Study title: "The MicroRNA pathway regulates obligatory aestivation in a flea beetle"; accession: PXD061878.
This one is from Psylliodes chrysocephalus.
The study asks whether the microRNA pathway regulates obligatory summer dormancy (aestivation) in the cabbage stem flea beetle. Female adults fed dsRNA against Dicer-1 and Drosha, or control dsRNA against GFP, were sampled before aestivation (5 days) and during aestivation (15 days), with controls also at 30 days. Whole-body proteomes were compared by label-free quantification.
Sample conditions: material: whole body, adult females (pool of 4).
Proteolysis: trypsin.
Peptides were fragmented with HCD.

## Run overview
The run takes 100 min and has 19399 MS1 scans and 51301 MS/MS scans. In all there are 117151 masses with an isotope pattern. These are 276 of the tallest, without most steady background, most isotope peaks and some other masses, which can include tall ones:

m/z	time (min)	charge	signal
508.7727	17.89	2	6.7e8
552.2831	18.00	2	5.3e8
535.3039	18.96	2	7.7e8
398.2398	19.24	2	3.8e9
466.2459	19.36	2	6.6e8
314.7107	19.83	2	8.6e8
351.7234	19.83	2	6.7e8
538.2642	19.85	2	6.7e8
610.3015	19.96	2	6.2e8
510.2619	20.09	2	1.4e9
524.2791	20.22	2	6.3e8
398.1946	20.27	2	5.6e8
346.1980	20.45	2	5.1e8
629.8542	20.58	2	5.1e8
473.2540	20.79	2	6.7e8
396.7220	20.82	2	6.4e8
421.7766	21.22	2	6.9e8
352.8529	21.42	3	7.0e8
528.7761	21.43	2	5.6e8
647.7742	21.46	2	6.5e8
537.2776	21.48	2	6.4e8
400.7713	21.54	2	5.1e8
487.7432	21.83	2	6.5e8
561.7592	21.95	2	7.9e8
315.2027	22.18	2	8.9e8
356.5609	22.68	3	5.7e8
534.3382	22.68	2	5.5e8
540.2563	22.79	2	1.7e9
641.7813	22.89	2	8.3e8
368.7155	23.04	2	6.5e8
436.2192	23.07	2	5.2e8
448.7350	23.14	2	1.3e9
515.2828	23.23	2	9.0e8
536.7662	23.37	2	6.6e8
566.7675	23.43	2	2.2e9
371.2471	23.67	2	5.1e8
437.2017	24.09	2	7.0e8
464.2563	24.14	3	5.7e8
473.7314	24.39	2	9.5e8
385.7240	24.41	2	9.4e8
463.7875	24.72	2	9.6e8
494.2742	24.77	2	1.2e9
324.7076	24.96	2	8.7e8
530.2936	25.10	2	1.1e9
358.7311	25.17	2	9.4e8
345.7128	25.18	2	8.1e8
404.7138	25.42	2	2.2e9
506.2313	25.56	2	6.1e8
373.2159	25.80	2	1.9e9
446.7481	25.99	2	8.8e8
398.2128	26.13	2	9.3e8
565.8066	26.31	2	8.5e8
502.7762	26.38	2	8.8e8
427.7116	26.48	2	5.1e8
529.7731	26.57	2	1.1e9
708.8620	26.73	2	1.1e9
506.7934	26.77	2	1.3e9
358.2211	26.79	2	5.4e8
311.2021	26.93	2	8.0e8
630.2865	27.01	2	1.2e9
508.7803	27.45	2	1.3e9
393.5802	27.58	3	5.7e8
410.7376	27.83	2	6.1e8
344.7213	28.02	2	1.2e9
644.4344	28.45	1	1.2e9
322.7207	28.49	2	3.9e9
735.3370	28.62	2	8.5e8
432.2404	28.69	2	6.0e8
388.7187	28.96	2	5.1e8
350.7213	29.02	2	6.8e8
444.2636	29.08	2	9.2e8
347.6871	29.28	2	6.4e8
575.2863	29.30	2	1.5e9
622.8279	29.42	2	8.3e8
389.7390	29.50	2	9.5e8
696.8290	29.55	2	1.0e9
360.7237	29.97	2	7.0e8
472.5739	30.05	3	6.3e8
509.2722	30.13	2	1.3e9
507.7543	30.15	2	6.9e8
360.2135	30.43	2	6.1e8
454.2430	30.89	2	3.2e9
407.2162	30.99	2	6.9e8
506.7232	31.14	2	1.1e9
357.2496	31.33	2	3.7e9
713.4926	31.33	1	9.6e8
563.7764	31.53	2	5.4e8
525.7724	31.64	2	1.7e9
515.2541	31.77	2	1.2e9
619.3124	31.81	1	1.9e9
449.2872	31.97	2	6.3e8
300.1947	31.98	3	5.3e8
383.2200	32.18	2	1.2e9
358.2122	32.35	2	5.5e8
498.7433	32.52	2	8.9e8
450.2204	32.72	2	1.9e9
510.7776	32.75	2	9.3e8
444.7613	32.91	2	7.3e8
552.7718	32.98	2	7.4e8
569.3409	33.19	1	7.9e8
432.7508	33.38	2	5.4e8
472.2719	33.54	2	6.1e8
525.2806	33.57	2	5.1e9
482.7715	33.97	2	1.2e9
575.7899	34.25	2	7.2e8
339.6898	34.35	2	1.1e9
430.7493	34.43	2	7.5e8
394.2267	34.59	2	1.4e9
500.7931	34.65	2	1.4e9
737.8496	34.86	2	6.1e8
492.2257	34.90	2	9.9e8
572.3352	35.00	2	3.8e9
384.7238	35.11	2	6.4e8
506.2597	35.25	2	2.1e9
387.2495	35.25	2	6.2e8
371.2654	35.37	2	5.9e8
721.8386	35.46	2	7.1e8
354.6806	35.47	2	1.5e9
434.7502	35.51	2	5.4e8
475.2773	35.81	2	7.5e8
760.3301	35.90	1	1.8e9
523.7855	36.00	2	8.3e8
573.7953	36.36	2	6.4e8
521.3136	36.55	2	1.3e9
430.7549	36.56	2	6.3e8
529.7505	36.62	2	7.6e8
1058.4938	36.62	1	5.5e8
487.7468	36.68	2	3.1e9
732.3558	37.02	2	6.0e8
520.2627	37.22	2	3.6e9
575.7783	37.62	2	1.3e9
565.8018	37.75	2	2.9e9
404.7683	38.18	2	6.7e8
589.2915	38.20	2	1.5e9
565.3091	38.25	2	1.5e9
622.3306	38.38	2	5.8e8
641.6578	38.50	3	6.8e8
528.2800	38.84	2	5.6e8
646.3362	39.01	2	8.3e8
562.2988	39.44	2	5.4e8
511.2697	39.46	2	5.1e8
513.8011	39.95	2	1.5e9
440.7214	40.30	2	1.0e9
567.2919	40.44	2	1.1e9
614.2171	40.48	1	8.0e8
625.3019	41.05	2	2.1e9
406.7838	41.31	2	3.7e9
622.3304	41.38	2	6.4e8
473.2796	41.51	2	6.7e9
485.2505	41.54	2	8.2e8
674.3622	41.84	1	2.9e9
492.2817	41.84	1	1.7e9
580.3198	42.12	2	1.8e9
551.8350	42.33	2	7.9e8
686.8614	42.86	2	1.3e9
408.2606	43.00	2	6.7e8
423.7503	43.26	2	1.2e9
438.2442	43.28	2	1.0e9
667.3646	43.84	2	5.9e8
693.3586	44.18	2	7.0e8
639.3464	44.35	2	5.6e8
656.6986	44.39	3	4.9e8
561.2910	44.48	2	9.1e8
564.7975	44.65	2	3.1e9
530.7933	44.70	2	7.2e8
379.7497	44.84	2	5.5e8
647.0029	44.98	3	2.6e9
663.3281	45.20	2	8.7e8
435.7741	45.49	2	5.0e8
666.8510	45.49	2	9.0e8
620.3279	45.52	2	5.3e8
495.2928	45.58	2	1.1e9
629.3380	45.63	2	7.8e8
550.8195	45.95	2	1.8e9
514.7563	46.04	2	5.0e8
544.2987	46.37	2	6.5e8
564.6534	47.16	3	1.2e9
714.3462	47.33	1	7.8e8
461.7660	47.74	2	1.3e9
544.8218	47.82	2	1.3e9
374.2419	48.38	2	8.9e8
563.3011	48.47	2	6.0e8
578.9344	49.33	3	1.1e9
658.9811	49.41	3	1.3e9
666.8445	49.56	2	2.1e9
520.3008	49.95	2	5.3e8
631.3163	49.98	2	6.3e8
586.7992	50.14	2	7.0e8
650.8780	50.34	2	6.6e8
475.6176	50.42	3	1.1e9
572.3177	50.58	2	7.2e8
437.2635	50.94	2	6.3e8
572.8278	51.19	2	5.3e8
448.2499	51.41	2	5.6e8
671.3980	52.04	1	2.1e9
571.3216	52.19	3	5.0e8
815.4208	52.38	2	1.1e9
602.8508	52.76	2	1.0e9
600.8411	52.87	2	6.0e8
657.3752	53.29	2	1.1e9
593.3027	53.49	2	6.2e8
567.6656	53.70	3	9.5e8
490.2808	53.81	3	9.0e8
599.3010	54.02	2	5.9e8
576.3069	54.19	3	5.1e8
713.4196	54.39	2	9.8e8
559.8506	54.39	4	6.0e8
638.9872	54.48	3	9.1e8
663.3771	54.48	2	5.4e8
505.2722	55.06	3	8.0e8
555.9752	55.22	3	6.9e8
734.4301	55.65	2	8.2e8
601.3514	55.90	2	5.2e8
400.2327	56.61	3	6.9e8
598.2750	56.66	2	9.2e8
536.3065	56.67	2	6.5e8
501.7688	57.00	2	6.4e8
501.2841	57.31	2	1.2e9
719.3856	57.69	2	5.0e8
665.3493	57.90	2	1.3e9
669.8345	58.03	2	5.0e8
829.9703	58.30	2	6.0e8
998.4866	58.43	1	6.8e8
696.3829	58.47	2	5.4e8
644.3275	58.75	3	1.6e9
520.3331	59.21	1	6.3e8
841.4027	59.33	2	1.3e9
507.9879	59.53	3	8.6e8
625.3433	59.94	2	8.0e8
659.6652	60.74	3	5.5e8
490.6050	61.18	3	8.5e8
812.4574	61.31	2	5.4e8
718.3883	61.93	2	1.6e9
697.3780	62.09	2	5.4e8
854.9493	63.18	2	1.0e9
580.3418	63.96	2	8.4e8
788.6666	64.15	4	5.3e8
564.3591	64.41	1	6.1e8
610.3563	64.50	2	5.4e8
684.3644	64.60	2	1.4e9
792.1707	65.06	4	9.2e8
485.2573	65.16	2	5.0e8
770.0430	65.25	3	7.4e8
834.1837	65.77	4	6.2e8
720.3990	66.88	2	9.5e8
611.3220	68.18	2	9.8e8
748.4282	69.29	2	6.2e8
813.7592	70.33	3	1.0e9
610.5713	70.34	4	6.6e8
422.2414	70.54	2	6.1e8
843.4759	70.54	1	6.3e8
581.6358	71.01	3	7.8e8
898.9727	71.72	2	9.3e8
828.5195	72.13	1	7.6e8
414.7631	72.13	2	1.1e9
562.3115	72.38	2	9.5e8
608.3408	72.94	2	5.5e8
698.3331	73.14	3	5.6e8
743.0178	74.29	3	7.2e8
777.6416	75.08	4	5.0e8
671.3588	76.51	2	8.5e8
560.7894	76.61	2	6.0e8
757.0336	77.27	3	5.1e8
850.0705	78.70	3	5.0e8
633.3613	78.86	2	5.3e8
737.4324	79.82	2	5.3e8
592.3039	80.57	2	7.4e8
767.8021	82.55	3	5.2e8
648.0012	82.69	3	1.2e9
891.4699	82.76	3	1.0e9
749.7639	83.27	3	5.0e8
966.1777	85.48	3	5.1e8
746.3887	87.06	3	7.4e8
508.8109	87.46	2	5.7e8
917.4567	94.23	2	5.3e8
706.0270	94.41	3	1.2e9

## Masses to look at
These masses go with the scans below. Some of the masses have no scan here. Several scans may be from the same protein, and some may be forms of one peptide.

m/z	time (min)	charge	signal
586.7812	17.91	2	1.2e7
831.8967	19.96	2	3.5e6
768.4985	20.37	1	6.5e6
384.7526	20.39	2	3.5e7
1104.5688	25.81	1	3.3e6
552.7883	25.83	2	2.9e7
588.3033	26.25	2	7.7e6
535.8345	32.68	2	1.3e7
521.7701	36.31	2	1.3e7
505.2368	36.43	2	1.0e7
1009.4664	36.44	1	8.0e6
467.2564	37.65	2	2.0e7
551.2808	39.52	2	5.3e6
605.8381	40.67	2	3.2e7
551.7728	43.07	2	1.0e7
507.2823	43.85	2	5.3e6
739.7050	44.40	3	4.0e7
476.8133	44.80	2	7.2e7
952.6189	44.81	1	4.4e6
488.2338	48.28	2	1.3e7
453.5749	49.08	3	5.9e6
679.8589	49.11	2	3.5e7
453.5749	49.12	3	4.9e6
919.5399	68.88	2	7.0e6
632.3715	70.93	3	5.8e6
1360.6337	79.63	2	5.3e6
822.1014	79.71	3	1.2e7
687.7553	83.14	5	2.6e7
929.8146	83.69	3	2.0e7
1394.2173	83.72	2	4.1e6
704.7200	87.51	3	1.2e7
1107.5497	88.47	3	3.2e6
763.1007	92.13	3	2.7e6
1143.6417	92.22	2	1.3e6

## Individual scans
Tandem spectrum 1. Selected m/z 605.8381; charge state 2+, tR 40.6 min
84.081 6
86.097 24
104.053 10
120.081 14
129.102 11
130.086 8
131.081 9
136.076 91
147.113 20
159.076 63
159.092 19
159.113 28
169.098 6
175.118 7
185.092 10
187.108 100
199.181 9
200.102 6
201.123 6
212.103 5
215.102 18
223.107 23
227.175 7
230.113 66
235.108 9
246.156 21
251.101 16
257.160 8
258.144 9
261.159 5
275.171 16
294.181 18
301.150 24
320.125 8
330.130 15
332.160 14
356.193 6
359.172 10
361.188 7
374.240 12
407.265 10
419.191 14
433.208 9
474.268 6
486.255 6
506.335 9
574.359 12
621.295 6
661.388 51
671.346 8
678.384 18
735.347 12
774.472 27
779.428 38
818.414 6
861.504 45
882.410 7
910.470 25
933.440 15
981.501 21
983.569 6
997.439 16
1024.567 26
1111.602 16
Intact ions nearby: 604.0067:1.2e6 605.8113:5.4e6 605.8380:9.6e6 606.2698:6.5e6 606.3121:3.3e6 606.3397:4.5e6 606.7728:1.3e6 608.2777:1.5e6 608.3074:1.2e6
Ranking:
1) VSYSISSLVQK, high
From: Lipid storage droplets surface-binding protein 1 (PSYICH_LOCUS9764, A0A9P0D0J3)
Annotated peaks: imm K-NH3 (84.081), imm L/I (86.097), y1-H2O+ (129.102), y1-NH3+ (130.086), imm Y (136.076), y1+ (147.113), a2+ (159.113), b2-H2O+ (169.098), b2+ (187.108), int(SI) (201.123), int(SY-CO) (223.107), int(SY) (251.101), y2-H2O+ (257.160), y2-NH3+ (258.144), y2+ (275.171), b3-H2O+ (332.160), y3+ (374.240), b4-H2O+ (419.191), y5+ (574.359), y6+ (661.388), y7+ (774.472), y8+ (861.504), y9+ (1024.567), y10+ (1111.602)

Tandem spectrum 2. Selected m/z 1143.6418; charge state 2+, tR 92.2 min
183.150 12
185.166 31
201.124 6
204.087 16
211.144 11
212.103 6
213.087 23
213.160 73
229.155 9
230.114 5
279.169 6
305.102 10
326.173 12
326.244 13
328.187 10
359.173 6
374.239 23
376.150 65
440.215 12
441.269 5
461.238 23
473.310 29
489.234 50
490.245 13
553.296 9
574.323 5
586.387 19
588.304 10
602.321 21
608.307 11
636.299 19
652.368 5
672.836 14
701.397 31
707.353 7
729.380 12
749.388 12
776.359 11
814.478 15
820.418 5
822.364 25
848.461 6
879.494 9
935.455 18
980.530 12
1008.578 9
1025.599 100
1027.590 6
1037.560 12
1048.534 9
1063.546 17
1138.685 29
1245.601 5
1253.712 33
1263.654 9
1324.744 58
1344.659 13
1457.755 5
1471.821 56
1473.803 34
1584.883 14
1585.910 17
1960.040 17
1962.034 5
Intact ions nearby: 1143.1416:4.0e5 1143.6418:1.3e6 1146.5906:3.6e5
Ranking:
1) LVLPDYLFADLPNLDIVNLK isolated at M+1, high
From: TIR domain-containing protein (PSYICH_LOCUS14673, A0A9P0D9L3)
Annotated peaks: int(LP-CO) (183.150), a2+ (185.166), int(LP) (211.144), int(PN) (212.103), int(PD) (213.087), b2+ (213.160), int(LPD) (326.173), b3+ (326.244), int(DIV) (328.187), y3+ (374.239), int(PDY) (376.150), int(DLPN) (440.215), int(LDIV) (441.269), y4+ (473.310), int(LPDY) (489.234), int(PNLDI) (553.296), y5+ (586.387), int(PNLDIV) (652.368), b6+ (701.397), b7+ (814.478), y17++ (980.530), y9-NH3+ (1008.578), y9+ (1025.599), y10+ (1138.685), y11+ (1253.712), y12+ (1324.744), y13+ (1471.821), b14+ (1584.883), y17+ (1960.040)

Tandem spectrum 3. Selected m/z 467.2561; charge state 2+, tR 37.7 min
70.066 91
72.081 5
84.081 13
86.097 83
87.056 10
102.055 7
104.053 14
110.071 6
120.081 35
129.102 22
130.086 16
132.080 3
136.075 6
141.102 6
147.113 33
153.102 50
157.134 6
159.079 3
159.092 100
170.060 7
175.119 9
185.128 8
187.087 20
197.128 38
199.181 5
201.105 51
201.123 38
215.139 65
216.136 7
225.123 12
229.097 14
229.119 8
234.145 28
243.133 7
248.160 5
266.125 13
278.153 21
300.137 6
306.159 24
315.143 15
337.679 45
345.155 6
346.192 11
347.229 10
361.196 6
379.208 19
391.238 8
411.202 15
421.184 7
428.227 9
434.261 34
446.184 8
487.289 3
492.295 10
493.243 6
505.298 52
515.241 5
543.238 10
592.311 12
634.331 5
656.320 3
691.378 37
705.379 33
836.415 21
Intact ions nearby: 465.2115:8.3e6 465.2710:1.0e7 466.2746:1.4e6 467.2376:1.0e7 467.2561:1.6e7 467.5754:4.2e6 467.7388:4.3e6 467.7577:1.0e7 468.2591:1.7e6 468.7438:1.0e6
Ranking:
1) ELWASLSK, fairly high
From: Lipid storage droplets surface-binding protein 1 (PSYICH_LOCUS9764, A0A9P0D0J3)
Annotated peaks: imm K-NH3 (84.081), imm L/I (86.097), a1+ (102.055), y1-H2O+ (129.102), y1-NH3+ (130.086), y1+ (147.113), imm W (159.092), int(SL) (201.123), a2+ (215.139), y2-H2O+ (216.136), b2-H2O+ (225.123), y2+ (234.145), b2+ (243.133), y6-NH3++ (337.679), int(WAS) (345.155), y6++ (346.192), y3+ (347.229), b3-H2O+ (411.202), y4+ (434.261), y5-H2O+ (487.289), y5+ (505.298), y6+ (691.378)

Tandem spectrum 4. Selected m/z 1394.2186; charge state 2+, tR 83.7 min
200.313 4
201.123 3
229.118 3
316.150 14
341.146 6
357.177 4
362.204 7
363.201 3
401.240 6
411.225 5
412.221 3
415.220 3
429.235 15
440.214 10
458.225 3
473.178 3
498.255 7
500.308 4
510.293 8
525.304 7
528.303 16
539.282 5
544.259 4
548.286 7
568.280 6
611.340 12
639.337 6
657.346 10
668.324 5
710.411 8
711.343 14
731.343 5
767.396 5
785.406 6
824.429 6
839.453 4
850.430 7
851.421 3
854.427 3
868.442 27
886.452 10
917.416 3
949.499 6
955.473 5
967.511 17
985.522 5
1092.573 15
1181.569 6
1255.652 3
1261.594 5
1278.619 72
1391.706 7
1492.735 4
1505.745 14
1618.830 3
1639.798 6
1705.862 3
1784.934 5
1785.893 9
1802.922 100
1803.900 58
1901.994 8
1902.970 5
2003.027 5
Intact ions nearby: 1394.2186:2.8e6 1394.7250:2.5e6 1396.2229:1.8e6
Ranking:
1) SLDIVEQTVPSINLPPEMIYWNTK, high
From: Lipid storage droplets surface-binding protein 1 (PSYICH_LOCUS9764, A0A9P0D0J3)
Annotated peaks: b2+ (201.123), int(LD) (229.118), b3+ (316.150), int(VEQ) (357.177), y3+ (362.204), a4+ (401.240), b4-H2O+ (411.225), int(PSIN) (412.221), b4+ (429.235), int(VEQT) (458.225), a5+ (500.308), b5-H2O+ (510.293), int(PSINL) (525.304), b5+ (528.303), y4+ (548.286), int(PPEMI) (568.280), b6-H2O+ (639.337), b6+ (657.346), y5+ (711.343), int(PPEMIY) (731.343), b7-H2O+ (767.396), b7+ (785.406), y6+ (824.429), b8-H2O+ (868.442), b8+ (886.452), y7+ (955.473), b9-H2O+ (967.511), b9+ (985.522), y9+ (1181.569), y10-NH3+ (1261.594), y10+ (1278.619), y11+ (1391.706), y12+ (1505.745), y13+ (1618.830), y14+ (1705.862), y15-NH3+ (1785.893), y15+ (1802.922), y16+ (1901.994), y17+ (2003.027)

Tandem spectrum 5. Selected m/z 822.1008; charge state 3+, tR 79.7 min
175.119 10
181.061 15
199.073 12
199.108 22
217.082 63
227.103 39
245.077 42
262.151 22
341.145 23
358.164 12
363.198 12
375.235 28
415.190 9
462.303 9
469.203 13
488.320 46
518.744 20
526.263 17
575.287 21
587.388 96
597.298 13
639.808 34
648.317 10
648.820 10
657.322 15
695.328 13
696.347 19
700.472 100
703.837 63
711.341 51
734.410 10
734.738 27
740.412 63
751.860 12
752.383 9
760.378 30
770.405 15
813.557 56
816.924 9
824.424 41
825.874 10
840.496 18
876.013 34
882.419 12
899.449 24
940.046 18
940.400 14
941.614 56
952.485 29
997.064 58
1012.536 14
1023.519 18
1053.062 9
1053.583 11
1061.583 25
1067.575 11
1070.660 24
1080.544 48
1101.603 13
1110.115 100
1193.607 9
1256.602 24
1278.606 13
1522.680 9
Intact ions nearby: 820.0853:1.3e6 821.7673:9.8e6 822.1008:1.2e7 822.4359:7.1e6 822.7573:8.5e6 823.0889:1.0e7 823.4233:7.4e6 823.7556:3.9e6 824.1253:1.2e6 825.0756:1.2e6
Ranking:
1) DEPENQARPENLEQLIVLLSR isolated at M+1, high
From: Lipid storage droplets surface-binding protein 1 (PSYICH_LOCUS9764, A0A9P0D0J3)
Annotated peaks: y1+ (175.119), int(EP-CO) (199.108), a2+ (217.082), int(EP) (227.103), b2+ (245.077), y2+ (262.151), int(PEN) (341.145), y3+ (375.235), y8-H2O++ (462.303), int(PENQ) (469.203), y4+ (488.320), y5+ (587.388), int(PENQAR) (696.347), y6+ (700.472), y19+++ (740.412), y7+ (813.557), b14++ (825.874), y14++ (840.496), y15++ (876.013), b15++ (882.419), y16++ (940.046), y8+ (941.614), y17++ (997.064), y18++ (1061.583), y9+ (1070.660), y19-NH3++ (1101.603), y19++ (1110.115), b13+ (1522.680)

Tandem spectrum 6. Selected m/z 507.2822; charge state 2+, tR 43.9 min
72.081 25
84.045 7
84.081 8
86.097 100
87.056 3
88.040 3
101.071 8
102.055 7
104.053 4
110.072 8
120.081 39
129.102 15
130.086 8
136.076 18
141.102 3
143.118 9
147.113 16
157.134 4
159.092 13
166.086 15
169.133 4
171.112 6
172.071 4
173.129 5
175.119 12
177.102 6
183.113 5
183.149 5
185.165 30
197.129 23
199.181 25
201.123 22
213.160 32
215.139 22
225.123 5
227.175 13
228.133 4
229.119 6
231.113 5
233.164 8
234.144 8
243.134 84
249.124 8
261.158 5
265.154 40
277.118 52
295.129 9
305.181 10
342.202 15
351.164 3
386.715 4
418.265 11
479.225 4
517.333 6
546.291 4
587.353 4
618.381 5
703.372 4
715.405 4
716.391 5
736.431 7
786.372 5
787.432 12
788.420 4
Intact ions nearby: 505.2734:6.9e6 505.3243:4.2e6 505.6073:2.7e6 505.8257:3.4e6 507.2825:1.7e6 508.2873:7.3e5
Ranking:
1) [Gln->pyro-Glu]-QIGNTVLASK, fairly high
From: Lipid storage droplets surface-binding protein 1 (PSYICH_LOCUS9764, A0A9P0D0J3)
Annotated peaks: imm V (72.081), a1+ (84.045), imm K-NH3 (84.081), imm L/I (86.097), imm N (87.056), imm Q (101.071), y1-H2O+ (129.102), y1-NH3+ (130.086), y1+ (147.113), a2+ (197.129), b2+ (225.123), y2+ (234.144), y3+ (305.181), y8-NH3++ (386.715), y4+ (418.265), b5-H2O+ (479.225), y5+ (517.333), y6+ (618.381)

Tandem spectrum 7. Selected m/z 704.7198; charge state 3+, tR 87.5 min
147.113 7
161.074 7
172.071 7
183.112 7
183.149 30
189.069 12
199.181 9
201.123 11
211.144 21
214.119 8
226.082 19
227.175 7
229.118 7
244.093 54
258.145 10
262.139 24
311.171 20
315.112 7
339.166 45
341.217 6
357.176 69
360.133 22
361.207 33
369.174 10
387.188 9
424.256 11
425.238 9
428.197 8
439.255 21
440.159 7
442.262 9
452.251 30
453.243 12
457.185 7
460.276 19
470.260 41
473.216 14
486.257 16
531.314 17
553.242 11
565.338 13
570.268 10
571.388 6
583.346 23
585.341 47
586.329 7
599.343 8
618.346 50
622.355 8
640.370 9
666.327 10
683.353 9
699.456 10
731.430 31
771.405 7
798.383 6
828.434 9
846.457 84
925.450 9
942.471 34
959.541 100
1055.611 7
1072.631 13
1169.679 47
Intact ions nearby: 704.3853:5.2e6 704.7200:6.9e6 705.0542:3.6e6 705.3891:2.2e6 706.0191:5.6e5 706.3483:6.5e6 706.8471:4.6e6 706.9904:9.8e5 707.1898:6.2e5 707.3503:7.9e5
Ranking:
1) ENLLIGMGNPLLDISAVVDK isolated at M+1, high
From: Adenosine kinase (PSYICH_LOCUS13323, A0A9P0GJP3)
Annotated peaks: y1+ (147.113), int(GM-CO) (161.074), int(GN) (172.071), int(IS-H2O) (183.112), int(PL-CO) (183.149), int(GM) (189.069), int(LL-CO) (199.181), int(IS) (201.123), int(PL) (211.144), b2-H2O+ (226.082), int(LL) (227.175), int(LD) (229.118), b2+ (244.093), int(SAV) (258.145), y2+ (262.139), b3-H2O+ (339.166), int(NLL) (341.217), b3+ (357.176), int(GMGN) (360.133), y3+ (361.207), int(DISA) (387.188), int(PLLD) (439.255), y4-H2O+ (442.262), b4-H2O+ (452.251), y4+ (460.276), b4+ (470.260), y5+ (531.314), b5-H2O+ (565.338), b5+ (583.346), y11++ (585.341), y6+ (618.346), b6-H2O+ (622.355), b6+ (640.370), y7+ (731.430), b7+ (771.405), b8+ (828.434), y8+ (846.457), b9-NH3+ (925.450), b9+ (942.471), y9+ (959.541), y10+ (1072.631), y11+ (1169.679)

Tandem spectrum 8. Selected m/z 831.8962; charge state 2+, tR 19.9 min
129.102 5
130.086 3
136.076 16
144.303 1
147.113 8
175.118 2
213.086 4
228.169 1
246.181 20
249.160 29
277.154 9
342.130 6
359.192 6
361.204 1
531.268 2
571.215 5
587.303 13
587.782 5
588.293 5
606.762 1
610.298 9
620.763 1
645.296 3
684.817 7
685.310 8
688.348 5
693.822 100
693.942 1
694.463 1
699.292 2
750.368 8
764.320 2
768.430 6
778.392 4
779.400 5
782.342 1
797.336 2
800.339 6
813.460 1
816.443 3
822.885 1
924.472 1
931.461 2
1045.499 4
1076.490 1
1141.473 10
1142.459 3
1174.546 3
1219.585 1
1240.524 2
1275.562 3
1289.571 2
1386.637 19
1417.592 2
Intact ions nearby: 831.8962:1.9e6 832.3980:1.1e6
Ranking:
1) YLPDENDKTPEDVK, high
From: Lipid storage droplets surface-binding protein 1 (PSYICH_LOCUS9764, A0A9P0D0J3)
Annotated peaks: y1-H2O+ (129.102), y1-NH3+ (130.086), imm Y (136.076), y1+ (147.113), int(PD) (213.086), y2-H2O+ (228.169), y2+ (246.181), a2+ (249.160), b2+ (277.154), int(PDE) (342.130), y3+ (361.204), y5+ (587.303), y10++ (587.782), y11++ (645.296), y12-H2O++ (684.817), y12-NH3++ (685.310), y6+ (688.348), y12++ (693.822), int(PDENDK) (699.292), y13++ (750.368), y7+ (816.443), precursor-H2O++ (822.885), y8+ (931.461), y9+ (1045.499), b9+ (1076.490), y10+ (1174.546), y11+ (1289.571), y12+ (1386.637), b12+ (1417.592)

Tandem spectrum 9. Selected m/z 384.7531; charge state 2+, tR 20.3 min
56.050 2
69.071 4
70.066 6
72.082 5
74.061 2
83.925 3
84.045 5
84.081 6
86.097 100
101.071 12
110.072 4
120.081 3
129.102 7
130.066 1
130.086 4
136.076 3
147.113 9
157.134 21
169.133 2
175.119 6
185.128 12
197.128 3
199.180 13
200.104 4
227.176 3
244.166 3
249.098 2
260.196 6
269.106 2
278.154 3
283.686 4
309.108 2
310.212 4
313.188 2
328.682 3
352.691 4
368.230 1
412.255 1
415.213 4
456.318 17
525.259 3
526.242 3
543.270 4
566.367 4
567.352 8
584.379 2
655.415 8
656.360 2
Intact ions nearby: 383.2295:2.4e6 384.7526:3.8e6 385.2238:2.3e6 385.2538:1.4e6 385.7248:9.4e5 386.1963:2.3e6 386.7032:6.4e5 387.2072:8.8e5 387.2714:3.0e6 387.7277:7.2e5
Ranking:
1) IAQPVLK, high
From: Lipid storage droplets surface-binding protein 1 (PSYICH_LOCUS9764, A0A9P0D0J3)
Annotated peaks: imm P (70.066), imm V (72.082), imm Q-NH3 (84.045), imm K-NH3 (84.081), imm L/I (86.097), imm Q (101.071), y1-H2O+ (129.102), y1-NH3+ (130.086), y1+ (147.113), a2+ (157.134), int(PV-CO) (169.133), b2+ (185.128), int(PV) (197.128), int(AQ) (200.104), y2+ (260.196), int(PVL) (310.212), b3+ (313.188), y4+ (456.318), y5-NH3+ (567.352), y5+ (584.379), y6+ (655.415)

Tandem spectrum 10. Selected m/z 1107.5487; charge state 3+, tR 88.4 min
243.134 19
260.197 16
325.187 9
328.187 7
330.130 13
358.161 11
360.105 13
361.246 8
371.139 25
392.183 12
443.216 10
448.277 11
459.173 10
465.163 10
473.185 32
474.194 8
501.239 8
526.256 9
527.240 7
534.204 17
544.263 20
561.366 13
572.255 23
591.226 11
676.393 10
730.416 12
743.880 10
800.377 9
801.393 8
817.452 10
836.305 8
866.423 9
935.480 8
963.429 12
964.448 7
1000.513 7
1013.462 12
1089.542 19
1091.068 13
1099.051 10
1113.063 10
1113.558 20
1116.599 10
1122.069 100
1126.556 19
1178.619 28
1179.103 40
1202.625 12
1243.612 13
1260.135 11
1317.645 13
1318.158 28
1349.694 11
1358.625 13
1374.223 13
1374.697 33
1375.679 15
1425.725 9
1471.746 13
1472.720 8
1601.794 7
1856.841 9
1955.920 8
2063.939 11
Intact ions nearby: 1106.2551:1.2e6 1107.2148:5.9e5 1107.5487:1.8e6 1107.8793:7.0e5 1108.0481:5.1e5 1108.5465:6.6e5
Ranking:
1) LEDDVLDYLPNLSNFVLDHSEVDDISTLK isolated at M+2, high
From: TIR domain-containing protein (PSYICH_LOCUS14673, A0A9P0D9L3)
Annotated peaks: b2+ (243.134), y2+ (260.197), int(LPN) (325.187), int(DVL) (328.187), int(DDV) (330.130), b3+ (358.161), int(EDD) (360.105), y3+ (361.246), int(LDY) (392.183), int(DDVL) (443.216), y4+ (448.277), int(EDDV) (459.173), b4+ (473.185), a5+ (544.263), y5+ (561.366), b5+ (572.255), y6+ (676.393), b7+ (800.377), b8+ (963.429), y10-NH3+ (1089.542), y20-H2O++ (1113.063), y20-NH3++ (1113.558), y20++ (1122.069), y21++ (1178.619), y11+ (1243.612), y22++ (1260.135), y23++ (1317.645), y23++ M+1 (1318.158), y12+ (1358.625), y13+ (1471.746), y26-NH3++ (1472.720), b14+ (1601.794)

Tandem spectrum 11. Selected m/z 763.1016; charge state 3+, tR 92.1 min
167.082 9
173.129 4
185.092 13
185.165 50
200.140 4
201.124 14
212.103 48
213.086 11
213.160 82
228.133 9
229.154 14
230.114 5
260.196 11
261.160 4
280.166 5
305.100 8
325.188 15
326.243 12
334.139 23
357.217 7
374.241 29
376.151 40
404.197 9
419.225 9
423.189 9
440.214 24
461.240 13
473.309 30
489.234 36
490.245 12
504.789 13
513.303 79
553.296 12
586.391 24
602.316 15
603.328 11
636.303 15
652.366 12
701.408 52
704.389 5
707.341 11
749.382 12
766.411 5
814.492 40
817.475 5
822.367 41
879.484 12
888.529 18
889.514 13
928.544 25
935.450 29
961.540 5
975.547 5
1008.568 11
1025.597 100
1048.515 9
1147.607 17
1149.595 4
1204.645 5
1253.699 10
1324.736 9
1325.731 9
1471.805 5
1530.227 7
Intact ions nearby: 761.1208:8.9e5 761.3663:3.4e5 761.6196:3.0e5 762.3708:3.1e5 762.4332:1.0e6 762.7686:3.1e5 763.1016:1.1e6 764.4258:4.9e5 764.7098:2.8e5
Ranking:
1) LVLPDYLFADLPNLDIVNLK isolated at M+2, high
From: TIR domain-containing protein (PSYICH_LOCUS14673, A0A9P0D9L3)
Annotated peaks: int(PD-CO) (185.092), a2+ (185.165), int(NL-CO) (200.140), int(PN) (212.103), int(PD) (213.086), b2+ (213.160), int(NL) (228.133), y2+ (260.196), int(LF) (261.160), int(LPN) (325.188), b3+ (326.243), int(FAD) (334.139), y3-NH3+ (357.217), y3+ (374.241), int(PDY) (376.151), int(DLPN) (440.214), y4+ (473.309), int(LPDY) (489.234), y9-NH3++ (504.789), y9++ (513.303), int(PNLDI) (553.296), y5+ (586.391), int(PDYLF) (636.303), int(PNLDIV) (652.366), y6+ (701.408), int(PDYLFA) (707.341), y7+ (814.492), y8+ (928.544), b8+ (961.540), y9-NH3+ (1008.568), y9+ (1025.597), b10+ (1147.607), y11+ (1253.699), y12+ (1324.736), y12+ M+1 (1325.731), b13+ (1471.805)

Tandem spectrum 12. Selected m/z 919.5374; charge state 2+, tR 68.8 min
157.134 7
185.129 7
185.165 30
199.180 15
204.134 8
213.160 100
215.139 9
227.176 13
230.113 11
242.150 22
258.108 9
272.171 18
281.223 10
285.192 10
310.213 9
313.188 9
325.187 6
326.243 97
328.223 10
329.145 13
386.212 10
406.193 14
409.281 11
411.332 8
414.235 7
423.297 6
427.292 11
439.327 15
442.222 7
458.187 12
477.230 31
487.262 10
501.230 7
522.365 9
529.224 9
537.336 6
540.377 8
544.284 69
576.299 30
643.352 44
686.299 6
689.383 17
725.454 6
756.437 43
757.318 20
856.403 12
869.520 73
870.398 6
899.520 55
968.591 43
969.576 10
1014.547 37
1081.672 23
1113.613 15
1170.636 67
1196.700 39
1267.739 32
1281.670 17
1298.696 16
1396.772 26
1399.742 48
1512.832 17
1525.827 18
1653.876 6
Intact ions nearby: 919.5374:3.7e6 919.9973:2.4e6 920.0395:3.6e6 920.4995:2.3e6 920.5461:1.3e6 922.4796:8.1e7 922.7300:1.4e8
Ranking:
1) IVIITQGVDPIIVASDGK, high
From: Adenosine kinase (PSYICH_LOCUS13323, A0A9P0GJP3)
Annotated peaks: a2+ (185.165), int(II-CO) (199.180), y2+ (204.134), b2+ (213.160), int(IT) (215.139), int(II) (227.176), int(TQ) (230.113), int(IIT-H2O) (310.213), b3+ (326.243), int(IIT) (328.223), y4+ (406.193), a4+ (411.332), int(PIIV) (423.297), int(VIIT) (427.292), b4+ (439.327), y5+ (477.230), b5-H2O+ (522.365), b5+ (540.377), y6+ (576.299), y7+ (689.383), b7+ (725.454), y9+ (899.520), y10+ (1014.547), y11+ (1113.613), y12+ (1170.636), y13-NH3+ (1281.670), y13+ (1298.696), y14+ (1399.742), y15+ (1512.832)

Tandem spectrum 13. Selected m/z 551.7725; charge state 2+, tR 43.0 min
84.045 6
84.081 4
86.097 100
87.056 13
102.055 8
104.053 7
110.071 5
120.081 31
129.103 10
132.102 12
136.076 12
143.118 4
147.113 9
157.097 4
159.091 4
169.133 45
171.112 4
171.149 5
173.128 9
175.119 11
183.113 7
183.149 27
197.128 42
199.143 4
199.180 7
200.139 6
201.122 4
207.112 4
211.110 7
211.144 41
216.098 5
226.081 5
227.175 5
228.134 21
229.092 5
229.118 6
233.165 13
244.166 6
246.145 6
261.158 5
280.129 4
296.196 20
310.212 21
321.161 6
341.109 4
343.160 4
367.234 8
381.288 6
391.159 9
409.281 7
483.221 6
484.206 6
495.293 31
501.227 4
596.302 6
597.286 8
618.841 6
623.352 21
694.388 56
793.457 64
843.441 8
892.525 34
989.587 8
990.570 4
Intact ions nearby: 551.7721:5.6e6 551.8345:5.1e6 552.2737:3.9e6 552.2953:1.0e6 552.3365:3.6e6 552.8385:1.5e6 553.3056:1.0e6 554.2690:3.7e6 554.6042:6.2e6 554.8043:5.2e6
Ranking:
1) LNTN[Deamidated]GIENNL, medium
From: Lipid storage droplets surface-binding protein 1 (PSYICH_LOCUS9764, A0A9P0D0J3), if the peptide is right
Annotated peaks: imm E-H2O (84.045), imm L/I (86.097), imm N (87.056), imm E (102.055), y1+ (132.102), a2+ (200.139), b2-NH3+ (211.110), b2+ (228.134), y2-NH3+ (229.118), y2+ (246.145), y3-NH3+ (343.160), b5-H2O+ (483.221), b5-NH3+ (484.206), b5+ (501.227), b6-H2O+ (596.302), b6-NH3+ (597.286)

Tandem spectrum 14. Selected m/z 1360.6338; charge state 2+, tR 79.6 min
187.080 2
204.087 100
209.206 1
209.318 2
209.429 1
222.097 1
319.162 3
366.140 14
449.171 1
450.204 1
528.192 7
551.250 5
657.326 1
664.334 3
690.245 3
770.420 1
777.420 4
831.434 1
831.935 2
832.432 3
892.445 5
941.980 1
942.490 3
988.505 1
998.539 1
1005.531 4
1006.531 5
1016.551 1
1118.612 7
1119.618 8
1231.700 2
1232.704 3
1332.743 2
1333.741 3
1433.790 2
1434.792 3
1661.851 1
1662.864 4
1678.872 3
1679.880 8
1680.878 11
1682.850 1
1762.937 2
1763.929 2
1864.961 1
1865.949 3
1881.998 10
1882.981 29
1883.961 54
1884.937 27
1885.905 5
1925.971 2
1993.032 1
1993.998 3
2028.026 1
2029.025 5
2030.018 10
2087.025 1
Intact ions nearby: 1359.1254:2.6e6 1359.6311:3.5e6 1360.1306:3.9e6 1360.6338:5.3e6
Ranking: none found

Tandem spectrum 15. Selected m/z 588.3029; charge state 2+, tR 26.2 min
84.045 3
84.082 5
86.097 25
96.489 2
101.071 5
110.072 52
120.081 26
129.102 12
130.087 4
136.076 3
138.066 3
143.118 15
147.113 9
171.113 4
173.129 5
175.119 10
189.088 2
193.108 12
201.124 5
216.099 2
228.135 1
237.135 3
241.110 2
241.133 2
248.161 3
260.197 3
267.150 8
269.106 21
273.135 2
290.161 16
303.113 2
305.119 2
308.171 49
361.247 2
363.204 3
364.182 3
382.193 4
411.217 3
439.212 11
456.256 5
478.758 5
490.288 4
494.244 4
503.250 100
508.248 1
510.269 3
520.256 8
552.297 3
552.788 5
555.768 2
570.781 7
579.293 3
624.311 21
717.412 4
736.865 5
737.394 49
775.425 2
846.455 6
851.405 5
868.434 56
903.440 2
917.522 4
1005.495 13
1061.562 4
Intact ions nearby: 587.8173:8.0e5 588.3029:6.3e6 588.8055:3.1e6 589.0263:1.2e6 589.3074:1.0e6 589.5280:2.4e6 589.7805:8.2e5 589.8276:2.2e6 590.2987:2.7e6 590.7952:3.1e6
Ranking:
1) AVHMINFTSR, high
From: Lipid storage droplets surface-binding protein 1 (PSYICH_LOCUS9764, A0A9P0D0J3)
Annotated peaks: imm L/I (86.097), imm H (110.072), imm F (120.081), a2+ (143.118), b2+ (171.113), y1+ (175.119), int(TS) (189.088), int(IN) (228.135), int(VH) (237.135), int(HM-CO) (241.110), int(HM) (269.106), b3-H2O+ (290.161), b3+ (308.171), int(HMI) (382.193), a4+ (411.217), b4+ (439.212), y8-H2O++ (494.244), y8++ (503.250), y4+ (510.269), b5+ (552.297), y9++ (552.788), precursor-H2O++ (579.293), y5+ (624.311), y6+ (737.394), y7-NH3+ (851.405), y7+ (868.434), y8+ (1005.495)

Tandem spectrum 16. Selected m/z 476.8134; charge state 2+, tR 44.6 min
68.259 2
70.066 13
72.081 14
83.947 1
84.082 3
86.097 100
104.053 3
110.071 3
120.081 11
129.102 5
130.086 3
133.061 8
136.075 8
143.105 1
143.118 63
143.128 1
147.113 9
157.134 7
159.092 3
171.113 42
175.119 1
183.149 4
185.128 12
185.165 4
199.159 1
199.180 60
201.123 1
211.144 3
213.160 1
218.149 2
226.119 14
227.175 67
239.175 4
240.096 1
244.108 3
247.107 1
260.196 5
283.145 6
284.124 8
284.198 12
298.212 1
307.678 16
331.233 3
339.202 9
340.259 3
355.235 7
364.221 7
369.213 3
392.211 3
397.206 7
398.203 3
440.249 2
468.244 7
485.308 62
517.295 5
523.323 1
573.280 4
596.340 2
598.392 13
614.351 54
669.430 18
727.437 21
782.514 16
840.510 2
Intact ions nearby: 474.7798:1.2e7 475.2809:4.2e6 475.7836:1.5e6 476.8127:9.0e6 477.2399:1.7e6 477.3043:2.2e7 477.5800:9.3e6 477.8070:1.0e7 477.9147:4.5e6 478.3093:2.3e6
Ranking:
1) AVLAIPQIK, high
From: Lipid storage droplets surface-binding protein 1 (PSYICH_LOCUS9764, A0A9P0D0J3)
Annotated peaks: imm P (70.066), imm V (72.081), imm K-NH3 (84.082), imm L/I (86.097), y1-H2O+ (129.102), y1-NH3+ (130.086), a2+ (143.118), y1+ (147.113), int(LA-CO) (157.134), b2+ (171.113), int(IP-CO) (183.149), int(LA) (185.128), int(VL-CO) (185.165), int(IP) (211.144), int(VL) (213.160), int(PQ) (226.119), y2+ (260.196), b3+ (284.198), int(LAI) (298.212), int(IPQ) (339.202), b4+ (355.235), y4+ (485.308), y5+ (598.392), y6+ (669.430), y7+ (782.514)

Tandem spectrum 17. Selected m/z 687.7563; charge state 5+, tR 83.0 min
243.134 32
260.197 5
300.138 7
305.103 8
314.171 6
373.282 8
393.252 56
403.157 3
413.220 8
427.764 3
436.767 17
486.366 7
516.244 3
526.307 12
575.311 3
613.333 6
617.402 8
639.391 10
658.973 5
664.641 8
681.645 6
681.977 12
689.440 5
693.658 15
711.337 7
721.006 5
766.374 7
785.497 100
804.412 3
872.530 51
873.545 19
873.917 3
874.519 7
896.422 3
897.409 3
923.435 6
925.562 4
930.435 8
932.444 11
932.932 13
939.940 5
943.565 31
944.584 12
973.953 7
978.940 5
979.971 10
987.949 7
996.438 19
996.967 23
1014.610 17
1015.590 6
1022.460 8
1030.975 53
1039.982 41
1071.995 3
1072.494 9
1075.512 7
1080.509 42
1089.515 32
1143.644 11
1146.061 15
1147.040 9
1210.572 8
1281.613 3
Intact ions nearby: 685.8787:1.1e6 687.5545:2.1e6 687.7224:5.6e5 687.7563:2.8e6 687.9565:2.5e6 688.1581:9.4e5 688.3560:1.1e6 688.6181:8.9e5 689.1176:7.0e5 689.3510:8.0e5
Ranking:
1) NSNSLIHWTLDSAEHSAQSVLEAASPAMILLK isolated at M+1, high
From: Lipid storage droplets surface-binding protein 1 (PSYICH_LOCUS9764, A0A9P0D0J3)
Annotated peaks: int(LE) (243.134), y2+ (260.197), int(PAM) (300.138), int(LEA) (314.171), y3+ (373.282), y7++ (393.252), b4+ (403.157), int(PAMI) (413.220), y8-H2O++ (427.764), y8++ (436.767), y4+ (486.366), b5+ (516.244), int(PAMIL) (526.307), y5+ (617.402), int(PAMILL) (639.391), b18+++ (664.641), b19+++ (693.658), b13-H2O++ (711.337), b7+ (766.374), y7+ (785.497), y8+ (872.530), b17-H2O++ (923.435), y9-H2O+ (925.562), b17++ (932.444), y9+ (943.565), b18-NH3++ (987.949), y10+ (1014.610), b19-H2O++ (1030.975), b19++ (1039.982), b20-H2O++ (1080.509), b20++ (1089.515), y11+ (1143.644), b21++ (1146.061), b22++ (1210.572), b11+ (1281.613)

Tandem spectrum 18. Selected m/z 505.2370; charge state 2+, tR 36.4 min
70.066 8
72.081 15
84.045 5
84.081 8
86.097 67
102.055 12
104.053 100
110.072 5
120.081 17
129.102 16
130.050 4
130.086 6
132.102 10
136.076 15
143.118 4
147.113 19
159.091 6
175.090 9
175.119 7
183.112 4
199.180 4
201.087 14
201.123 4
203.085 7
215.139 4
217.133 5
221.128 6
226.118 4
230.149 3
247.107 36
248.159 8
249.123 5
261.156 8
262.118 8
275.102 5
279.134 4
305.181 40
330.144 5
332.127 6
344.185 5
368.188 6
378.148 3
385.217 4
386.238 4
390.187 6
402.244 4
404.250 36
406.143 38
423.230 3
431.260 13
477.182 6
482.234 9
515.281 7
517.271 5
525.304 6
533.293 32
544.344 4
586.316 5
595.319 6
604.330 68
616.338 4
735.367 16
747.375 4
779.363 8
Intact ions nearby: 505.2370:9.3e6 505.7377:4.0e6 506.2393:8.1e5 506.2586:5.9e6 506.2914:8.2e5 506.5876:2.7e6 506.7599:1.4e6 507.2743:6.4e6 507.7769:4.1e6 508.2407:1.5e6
Ranking:
1) [Gln->pyro-Glu]-QYMAEVGTK, high
From: Lipid storage droplets surface-binding protein 1 (PSYICH_LOCUS9764, A0A9P0D0J3)
Annotated peaks: imm V (72.081), a1+ (84.045), imm K-NH3 (84.081), imm E (102.055), imm M (104.053), y1-H2O+ (129.102), y1-NH3+ (130.086), imm Y (136.076), y1+ (147.113), int(MA-CO) (175.090), int(AE) (201.087), int(MA) (203.085), y2-H2O+ (230.149), a2+ (247.107), y2+ (248.159), b2+ (275.102), y3+ (305.181), int(MAE) (332.127), y7++ (368.188), a3+ (378.148), y4-H2O+ (386.238), y4+ (404.250), b3+ (406.143), b4+ (477.182), y5-H2O+ (515.281), y5+ (533.293), y6-H2O+ (586.316), y6+ (604.330), y7+ (735.367)

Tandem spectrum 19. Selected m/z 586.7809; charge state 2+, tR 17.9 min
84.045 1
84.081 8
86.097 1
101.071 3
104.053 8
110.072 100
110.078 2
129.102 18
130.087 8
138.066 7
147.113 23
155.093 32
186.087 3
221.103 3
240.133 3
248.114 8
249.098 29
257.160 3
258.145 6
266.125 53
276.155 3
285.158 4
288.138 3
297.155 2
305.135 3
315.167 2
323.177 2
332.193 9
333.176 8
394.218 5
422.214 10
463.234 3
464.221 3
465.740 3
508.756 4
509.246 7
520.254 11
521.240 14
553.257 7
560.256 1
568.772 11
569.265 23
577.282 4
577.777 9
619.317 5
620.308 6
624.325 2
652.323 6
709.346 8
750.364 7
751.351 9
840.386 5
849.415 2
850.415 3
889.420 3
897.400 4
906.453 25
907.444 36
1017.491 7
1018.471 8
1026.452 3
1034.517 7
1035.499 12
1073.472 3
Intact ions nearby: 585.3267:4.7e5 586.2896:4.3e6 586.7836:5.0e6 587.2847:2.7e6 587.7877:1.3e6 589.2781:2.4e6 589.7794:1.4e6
Ranking:
1) HFHITNM[Oxidation]EK, low
From: Phorbol-ester/DAG-type domain-containing protein (PSYICH_LOCUS10987, A0A9P0CYJ0), if the peptide is right
Annotated peaks: imm E-H2O (84.045), imm K-NH3 (84.081), imm L/I (86.097), imm M (104.053), imm H (110.072), y1-H2O+ (129.102), y1-NH3+ (130.087), y1+ (147.113), y2-H2O+ (258.145), y2+ (276.155), y8-H2O++ (509.246), precursor-H2O++ (577.777), b6+ (750.364), y6+ (751.351), b7+ (897.400), y8-H2O+ (1017.491), y8-NH3+ (1018.471), b8+ (1026.452), y8+ (1035.499)

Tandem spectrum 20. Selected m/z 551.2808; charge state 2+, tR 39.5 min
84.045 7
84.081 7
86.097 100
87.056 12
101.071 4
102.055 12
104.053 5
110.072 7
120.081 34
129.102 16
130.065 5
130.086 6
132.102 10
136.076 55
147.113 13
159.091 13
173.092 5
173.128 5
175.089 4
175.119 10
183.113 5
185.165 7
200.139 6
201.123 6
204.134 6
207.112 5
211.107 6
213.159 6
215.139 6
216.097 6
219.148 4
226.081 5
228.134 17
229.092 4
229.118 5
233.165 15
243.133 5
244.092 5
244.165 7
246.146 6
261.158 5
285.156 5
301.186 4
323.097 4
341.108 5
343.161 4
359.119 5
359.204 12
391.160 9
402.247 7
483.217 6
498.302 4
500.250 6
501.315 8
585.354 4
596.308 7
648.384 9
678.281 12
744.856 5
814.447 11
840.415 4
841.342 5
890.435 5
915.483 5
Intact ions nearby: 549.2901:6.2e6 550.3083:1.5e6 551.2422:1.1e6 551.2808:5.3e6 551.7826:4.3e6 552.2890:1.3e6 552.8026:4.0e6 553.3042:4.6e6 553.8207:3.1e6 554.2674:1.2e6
Ranking:
1) LNTNGIENNL, medium
From: Lipid storage droplets surface-binding protein 1 (PSYICH_LOCUS9764, A0A9P0D0J3), if the peptide is right
Annotated peaks: imm E-H2O (84.045), imm L/I (86.097), imm N (87.056), imm E (102.055), y1+ (132.102), a2+ (200.139), b2-NH3+ (211.107), b2+ (228.134), y2-NH3+ (229.118), y2+ (246.146), int(NGI) (285.156), a3+ (301.186), y3-NH3+ (343.161), b5-NH3+ (483.217), b5+ (500.250), b6-NH3+ (596.308)

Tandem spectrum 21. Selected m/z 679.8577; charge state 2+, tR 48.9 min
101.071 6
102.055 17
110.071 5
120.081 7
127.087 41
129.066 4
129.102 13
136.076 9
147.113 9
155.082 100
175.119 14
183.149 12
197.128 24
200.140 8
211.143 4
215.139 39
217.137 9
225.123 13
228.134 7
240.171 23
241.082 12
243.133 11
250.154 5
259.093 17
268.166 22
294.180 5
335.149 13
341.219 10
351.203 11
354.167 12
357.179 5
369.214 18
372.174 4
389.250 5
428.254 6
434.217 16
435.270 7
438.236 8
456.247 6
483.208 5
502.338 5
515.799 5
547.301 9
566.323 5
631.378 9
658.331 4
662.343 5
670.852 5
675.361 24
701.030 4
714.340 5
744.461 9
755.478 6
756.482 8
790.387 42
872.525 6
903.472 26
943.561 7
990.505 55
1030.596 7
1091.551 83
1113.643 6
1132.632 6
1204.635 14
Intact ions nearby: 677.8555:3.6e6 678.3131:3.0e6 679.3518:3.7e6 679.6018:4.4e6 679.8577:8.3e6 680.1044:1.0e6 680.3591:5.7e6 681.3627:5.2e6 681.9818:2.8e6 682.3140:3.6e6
Ranking:
1) GPITSIDQIVC[Carbamidomethyl]R, high
From: Lipid storage droplets surface-binding protein 1 (PSYICH_LOCUS9764, A0A9P0D0J3)
Annotated peaks: imm Q (101.071), a2+ (127.087), b2+ (155.082), y1+ (175.119), int(PI-CO) (183.149), int(IT-H2O) (197.128), int(PI) (211.143), int(IT) (215.139), a3+ (240.171), b3-H2O+ (250.154), b3+ (268.166), y2+ (335.149), a4+ (341.219), b4-H2O+ (351.203), int(IDQ) (357.179), b4+ (369.214), a5+ (428.254), y3+ (434.217), b5-H2O+ (438.236), b5+ (456.247), y4+ (547.301), y5-NH3+ (658.331), precursor-H2O++ (670.852), y5+ (675.361), y6+ (790.387), y7+ (903.472), y8+ (990.505), y9+ (1091.551), y10+ (1204.635)

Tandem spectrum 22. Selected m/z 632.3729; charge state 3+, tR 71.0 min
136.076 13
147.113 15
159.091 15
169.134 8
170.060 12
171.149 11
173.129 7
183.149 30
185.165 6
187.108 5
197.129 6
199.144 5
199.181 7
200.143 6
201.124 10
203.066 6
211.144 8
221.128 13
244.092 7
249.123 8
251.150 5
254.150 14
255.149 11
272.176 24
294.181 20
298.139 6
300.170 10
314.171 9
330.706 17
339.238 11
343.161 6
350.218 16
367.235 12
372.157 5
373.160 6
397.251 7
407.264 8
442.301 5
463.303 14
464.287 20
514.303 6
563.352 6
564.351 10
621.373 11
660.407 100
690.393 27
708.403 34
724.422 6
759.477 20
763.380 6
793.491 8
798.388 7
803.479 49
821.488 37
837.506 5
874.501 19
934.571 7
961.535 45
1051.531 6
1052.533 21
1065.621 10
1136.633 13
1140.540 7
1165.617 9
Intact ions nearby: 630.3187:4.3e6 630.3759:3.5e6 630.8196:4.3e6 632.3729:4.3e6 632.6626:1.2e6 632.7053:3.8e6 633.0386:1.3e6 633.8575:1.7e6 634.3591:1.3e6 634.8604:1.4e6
Ranking:
1) VLHLTGSIISDVPVGLFK, high
From: TIR domain-containing protein (PSYICH_LOCUS14673, A0A9P0D9L3)
Annotated peaks: y1+ (147.113), int(VP-CO) (169.134), int(SI-CO) (173.129), a2+ (185.165), int(VP) (197.129), int(SI) (201.124), int(SD) (203.066), int(LH) (251.150), int(PVG) (254.150), y2+ (294.181), y6++ (330.706), b3+ (350.218), int(PVGL) (367.235), y3+ (407.264), b4+ (463.303), y4+ (464.287), int(PVGLF) (514.303), y5+ (563.352), b5+ (564.351), b6+ (621.373), y6+ (660.407), b7-H2O+ (690.393), b7+ (708.403), y7+ (759.477), a8+ (793.491), b8-H2O+ (803.479), b8+ (821.488), y8+ (874.501), b9+ (934.571), y9+ (961.535), b11+ (1136.633)

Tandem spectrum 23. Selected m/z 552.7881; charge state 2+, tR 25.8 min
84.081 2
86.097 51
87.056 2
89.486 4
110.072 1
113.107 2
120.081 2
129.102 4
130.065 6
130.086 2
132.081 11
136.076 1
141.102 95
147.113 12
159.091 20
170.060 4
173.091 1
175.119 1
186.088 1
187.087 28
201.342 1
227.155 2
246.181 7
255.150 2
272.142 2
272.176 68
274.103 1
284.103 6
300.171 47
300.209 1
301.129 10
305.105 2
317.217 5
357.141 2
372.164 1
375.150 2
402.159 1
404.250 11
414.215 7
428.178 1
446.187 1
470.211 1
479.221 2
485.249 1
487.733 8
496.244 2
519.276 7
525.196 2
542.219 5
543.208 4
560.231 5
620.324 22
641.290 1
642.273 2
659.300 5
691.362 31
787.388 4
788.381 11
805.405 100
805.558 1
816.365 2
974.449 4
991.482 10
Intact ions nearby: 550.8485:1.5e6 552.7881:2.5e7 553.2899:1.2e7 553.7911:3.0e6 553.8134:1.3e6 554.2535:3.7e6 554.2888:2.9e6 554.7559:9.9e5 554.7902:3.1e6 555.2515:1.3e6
Ranking:
1) LWNATDSAVK, high
From: Lipid storage droplets surface-binding protein 1 (PSYICH_LOCUS9764, A0A9P0D0J3)
Annotated peaks: imm K-NH3 (84.081), imm L/I (86.097), imm N (87.056), y1-H2O+ (129.102), y1-NH3+ (130.086), y1+ (147.113), imm W (159.091), int(AT) (173.091), int(NA) (186.088), y2+ (246.181), a2+ (272.176), int(DSA) (274.103), b2+ (300.171), int(WN) (301.129), y3+ (317.217), int(WNA) (372.164), int(ATDS) (375.150), int(NATD) (402.159), y4+ (404.250), b3+ (414.215), b4+ (485.249), y9-NH3++ (487.733), y9++ (496.244), y5+ (519.276), y6+ (620.324), y7+ (691.362), y8-H2O+ (787.388), y8-NH3+ (788.381), y8+ (805.405), y9-NH3+ (974.449), y9+ (991.482)

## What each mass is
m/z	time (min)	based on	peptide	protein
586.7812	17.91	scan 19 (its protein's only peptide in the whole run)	HFHITNM[Oxidation]EK (uncertain)	Phorbol-ester/DAG-type domain-containing protein (A0A9P0CYJ0), if the peptide is right (rests on one peptide)
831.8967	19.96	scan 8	YLPDENDKTPEDVK	Lipid storage droplets surface-binding protein 1 (A0A9P0D0J3)
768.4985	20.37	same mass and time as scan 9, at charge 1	IAQPVLK	Lipid storage droplets surface-binding protein 1 (A0A9P0D0J3)
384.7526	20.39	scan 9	IAQPVLK	Lipid storage droplets surface-binding protein 1 (A0A9P0D0J3)
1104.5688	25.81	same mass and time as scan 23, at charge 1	LWNATDSAVK	Lipid storage droplets surface-binding protein 1 (A0A9P0D0J3)
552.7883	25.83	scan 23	LWNATDSAVK	Lipid storage droplets surface-binding protein 1 (A0A9P0D0J3)
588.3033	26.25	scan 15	AVHMINFTSR	Lipid storage droplets surface-binding protein 1 (A0A9P0D0J3)
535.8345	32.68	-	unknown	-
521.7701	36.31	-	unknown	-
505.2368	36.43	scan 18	[Gln->pyro-Glu]-QYMAEVGTK	Lipid storage droplets surface-binding protein 1 (A0A9P0D0J3)
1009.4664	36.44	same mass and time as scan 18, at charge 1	[Gln->pyro-Glu]-QYMAEVGTK	Lipid storage droplets surface-binding protein 1 (A0A9P0D0J3)
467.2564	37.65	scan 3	ELWASLSK	Lipid storage droplets surface-binding protein 1 (A0A9P0D0J3)
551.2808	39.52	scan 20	LNTNGIENNL (uncertain)	Lipid storage droplets surface-binding protein 1 (A0A9P0D0J3), if the peptide is right
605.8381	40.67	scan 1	VSYSISSLVQK	Lipid storage droplets surface-binding protein 1 (A0A9P0D0J3)
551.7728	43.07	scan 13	LNTN[Deamidated]GIENNL (uncertain)	Lipid storage droplets surface-binding protein 1 (A0A9P0D0J3), if the peptide is right
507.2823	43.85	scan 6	[Gln->pyro-Glu]-QIGNTVLASK	Lipid storage droplets surface-binding protein 1 (A0A9P0D0J3)
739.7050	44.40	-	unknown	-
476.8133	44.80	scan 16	AVLAIPQIK	Lipid storage droplets surface-binding protein 1 (A0A9P0D0J3)
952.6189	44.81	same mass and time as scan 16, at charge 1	AVLAIPQIK	Lipid storage droplets surface-binding protein 1 (A0A9P0D0J3)
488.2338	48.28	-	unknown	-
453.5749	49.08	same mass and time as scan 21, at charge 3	GPITSIDQIVC[Carbamidomethyl]R	Lipid storage droplets surface-binding protein 1 (A0A9P0D0J3)
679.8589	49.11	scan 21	GPITSIDQIVC[Carbamidomethyl]R	Lipid storage droplets surface-binding protein 1 (A0A9P0D0J3)
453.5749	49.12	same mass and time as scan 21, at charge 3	GPITSIDQIVC[Carbamidomethyl]R	Lipid storage droplets surface-binding protein 1 (A0A9P0D0J3)
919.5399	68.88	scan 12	IVIITQGVDPIIVASDGK	Adenosine kinase (A0A9P0GJP3)
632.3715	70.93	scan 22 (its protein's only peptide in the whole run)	VLHLTGSIISDVPVGLFK	TIR domain-containing protein (A0A9P0D9L3) (rests on one peptide)
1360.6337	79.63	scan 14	unknown	-
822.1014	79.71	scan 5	DEPENQARPENLEQLIVLLSR isolated at M+1	Lipid storage droplets surface-binding protein 1 (A0A9P0D0J3)
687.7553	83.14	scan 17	NSNSLIHWTLDSAEHSAQSVLEAASPAMILLK isolated at M+1	Lipid storage droplets surface-binding protein 1 (A0A9P0D0J3)
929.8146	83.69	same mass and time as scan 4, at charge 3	SLDIVEQTVPSINLPPEMIYWNTK	Lipid storage droplets surface-binding protein 1 (A0A9P0D0J3)
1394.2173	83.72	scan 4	SLDIVEQTVPSINLPPEMIYWNTK	Lipid storage droplets surface-binding protein 1 (A0A9P0D0J3)
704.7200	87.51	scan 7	ENLLIGMGNPLLDISAVVDK isolated at M+1	Adenosine kinase (A0A9P0GJP3)
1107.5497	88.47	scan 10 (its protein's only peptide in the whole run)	LEDDVLDYLPNLSNFVLDHSEVDDISTLK isolated at M+2	TIR domain-containing protein (A0A9P0D9L3) (rests on one peptide)
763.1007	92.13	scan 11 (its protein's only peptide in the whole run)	LVLPDYLFADLPNLDIVNLK isolated at M+2	TIR domain-containing protein (A0A9P0D9L3) (rests on one peptide)
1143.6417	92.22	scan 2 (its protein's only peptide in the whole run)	LVLPDYLFADLPNLDIVNLK isolated at M+1	TIR domain-containing protein (A0A9P0D9L3) (rests on one peptide)

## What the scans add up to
- Scans 1, 3, 4, 5, 6, 8, 9, 15, 16, 17, 18, 21 and 23: 13 peptides of Lipid storage droplets surface-binding protein 1 (PSYICH_LOCUS9764, A0A9P0D0J3). These scans cover residues 88-171, 178-187, 210-223, 294-322, 328-337, 346-366 and 419-427 of its 451 residues. Scans 13 and 20 may belong here too.
- Scans 2, 10, 11 and 22: 3 peptides of TIR domain-containing protein (PSYICH_LOCUS14673, A0A9P0D9L3). These scans cover residues 153-181, 188-205 and 293-312 of its 1030 residues.
- Scans 7 and 12: 2 peptides of Adenosine kinase (PSYICH_LOCUS13323, A0A9P0GJP3). These scans cover residues 8-27 and 261-278 of its 346 residues.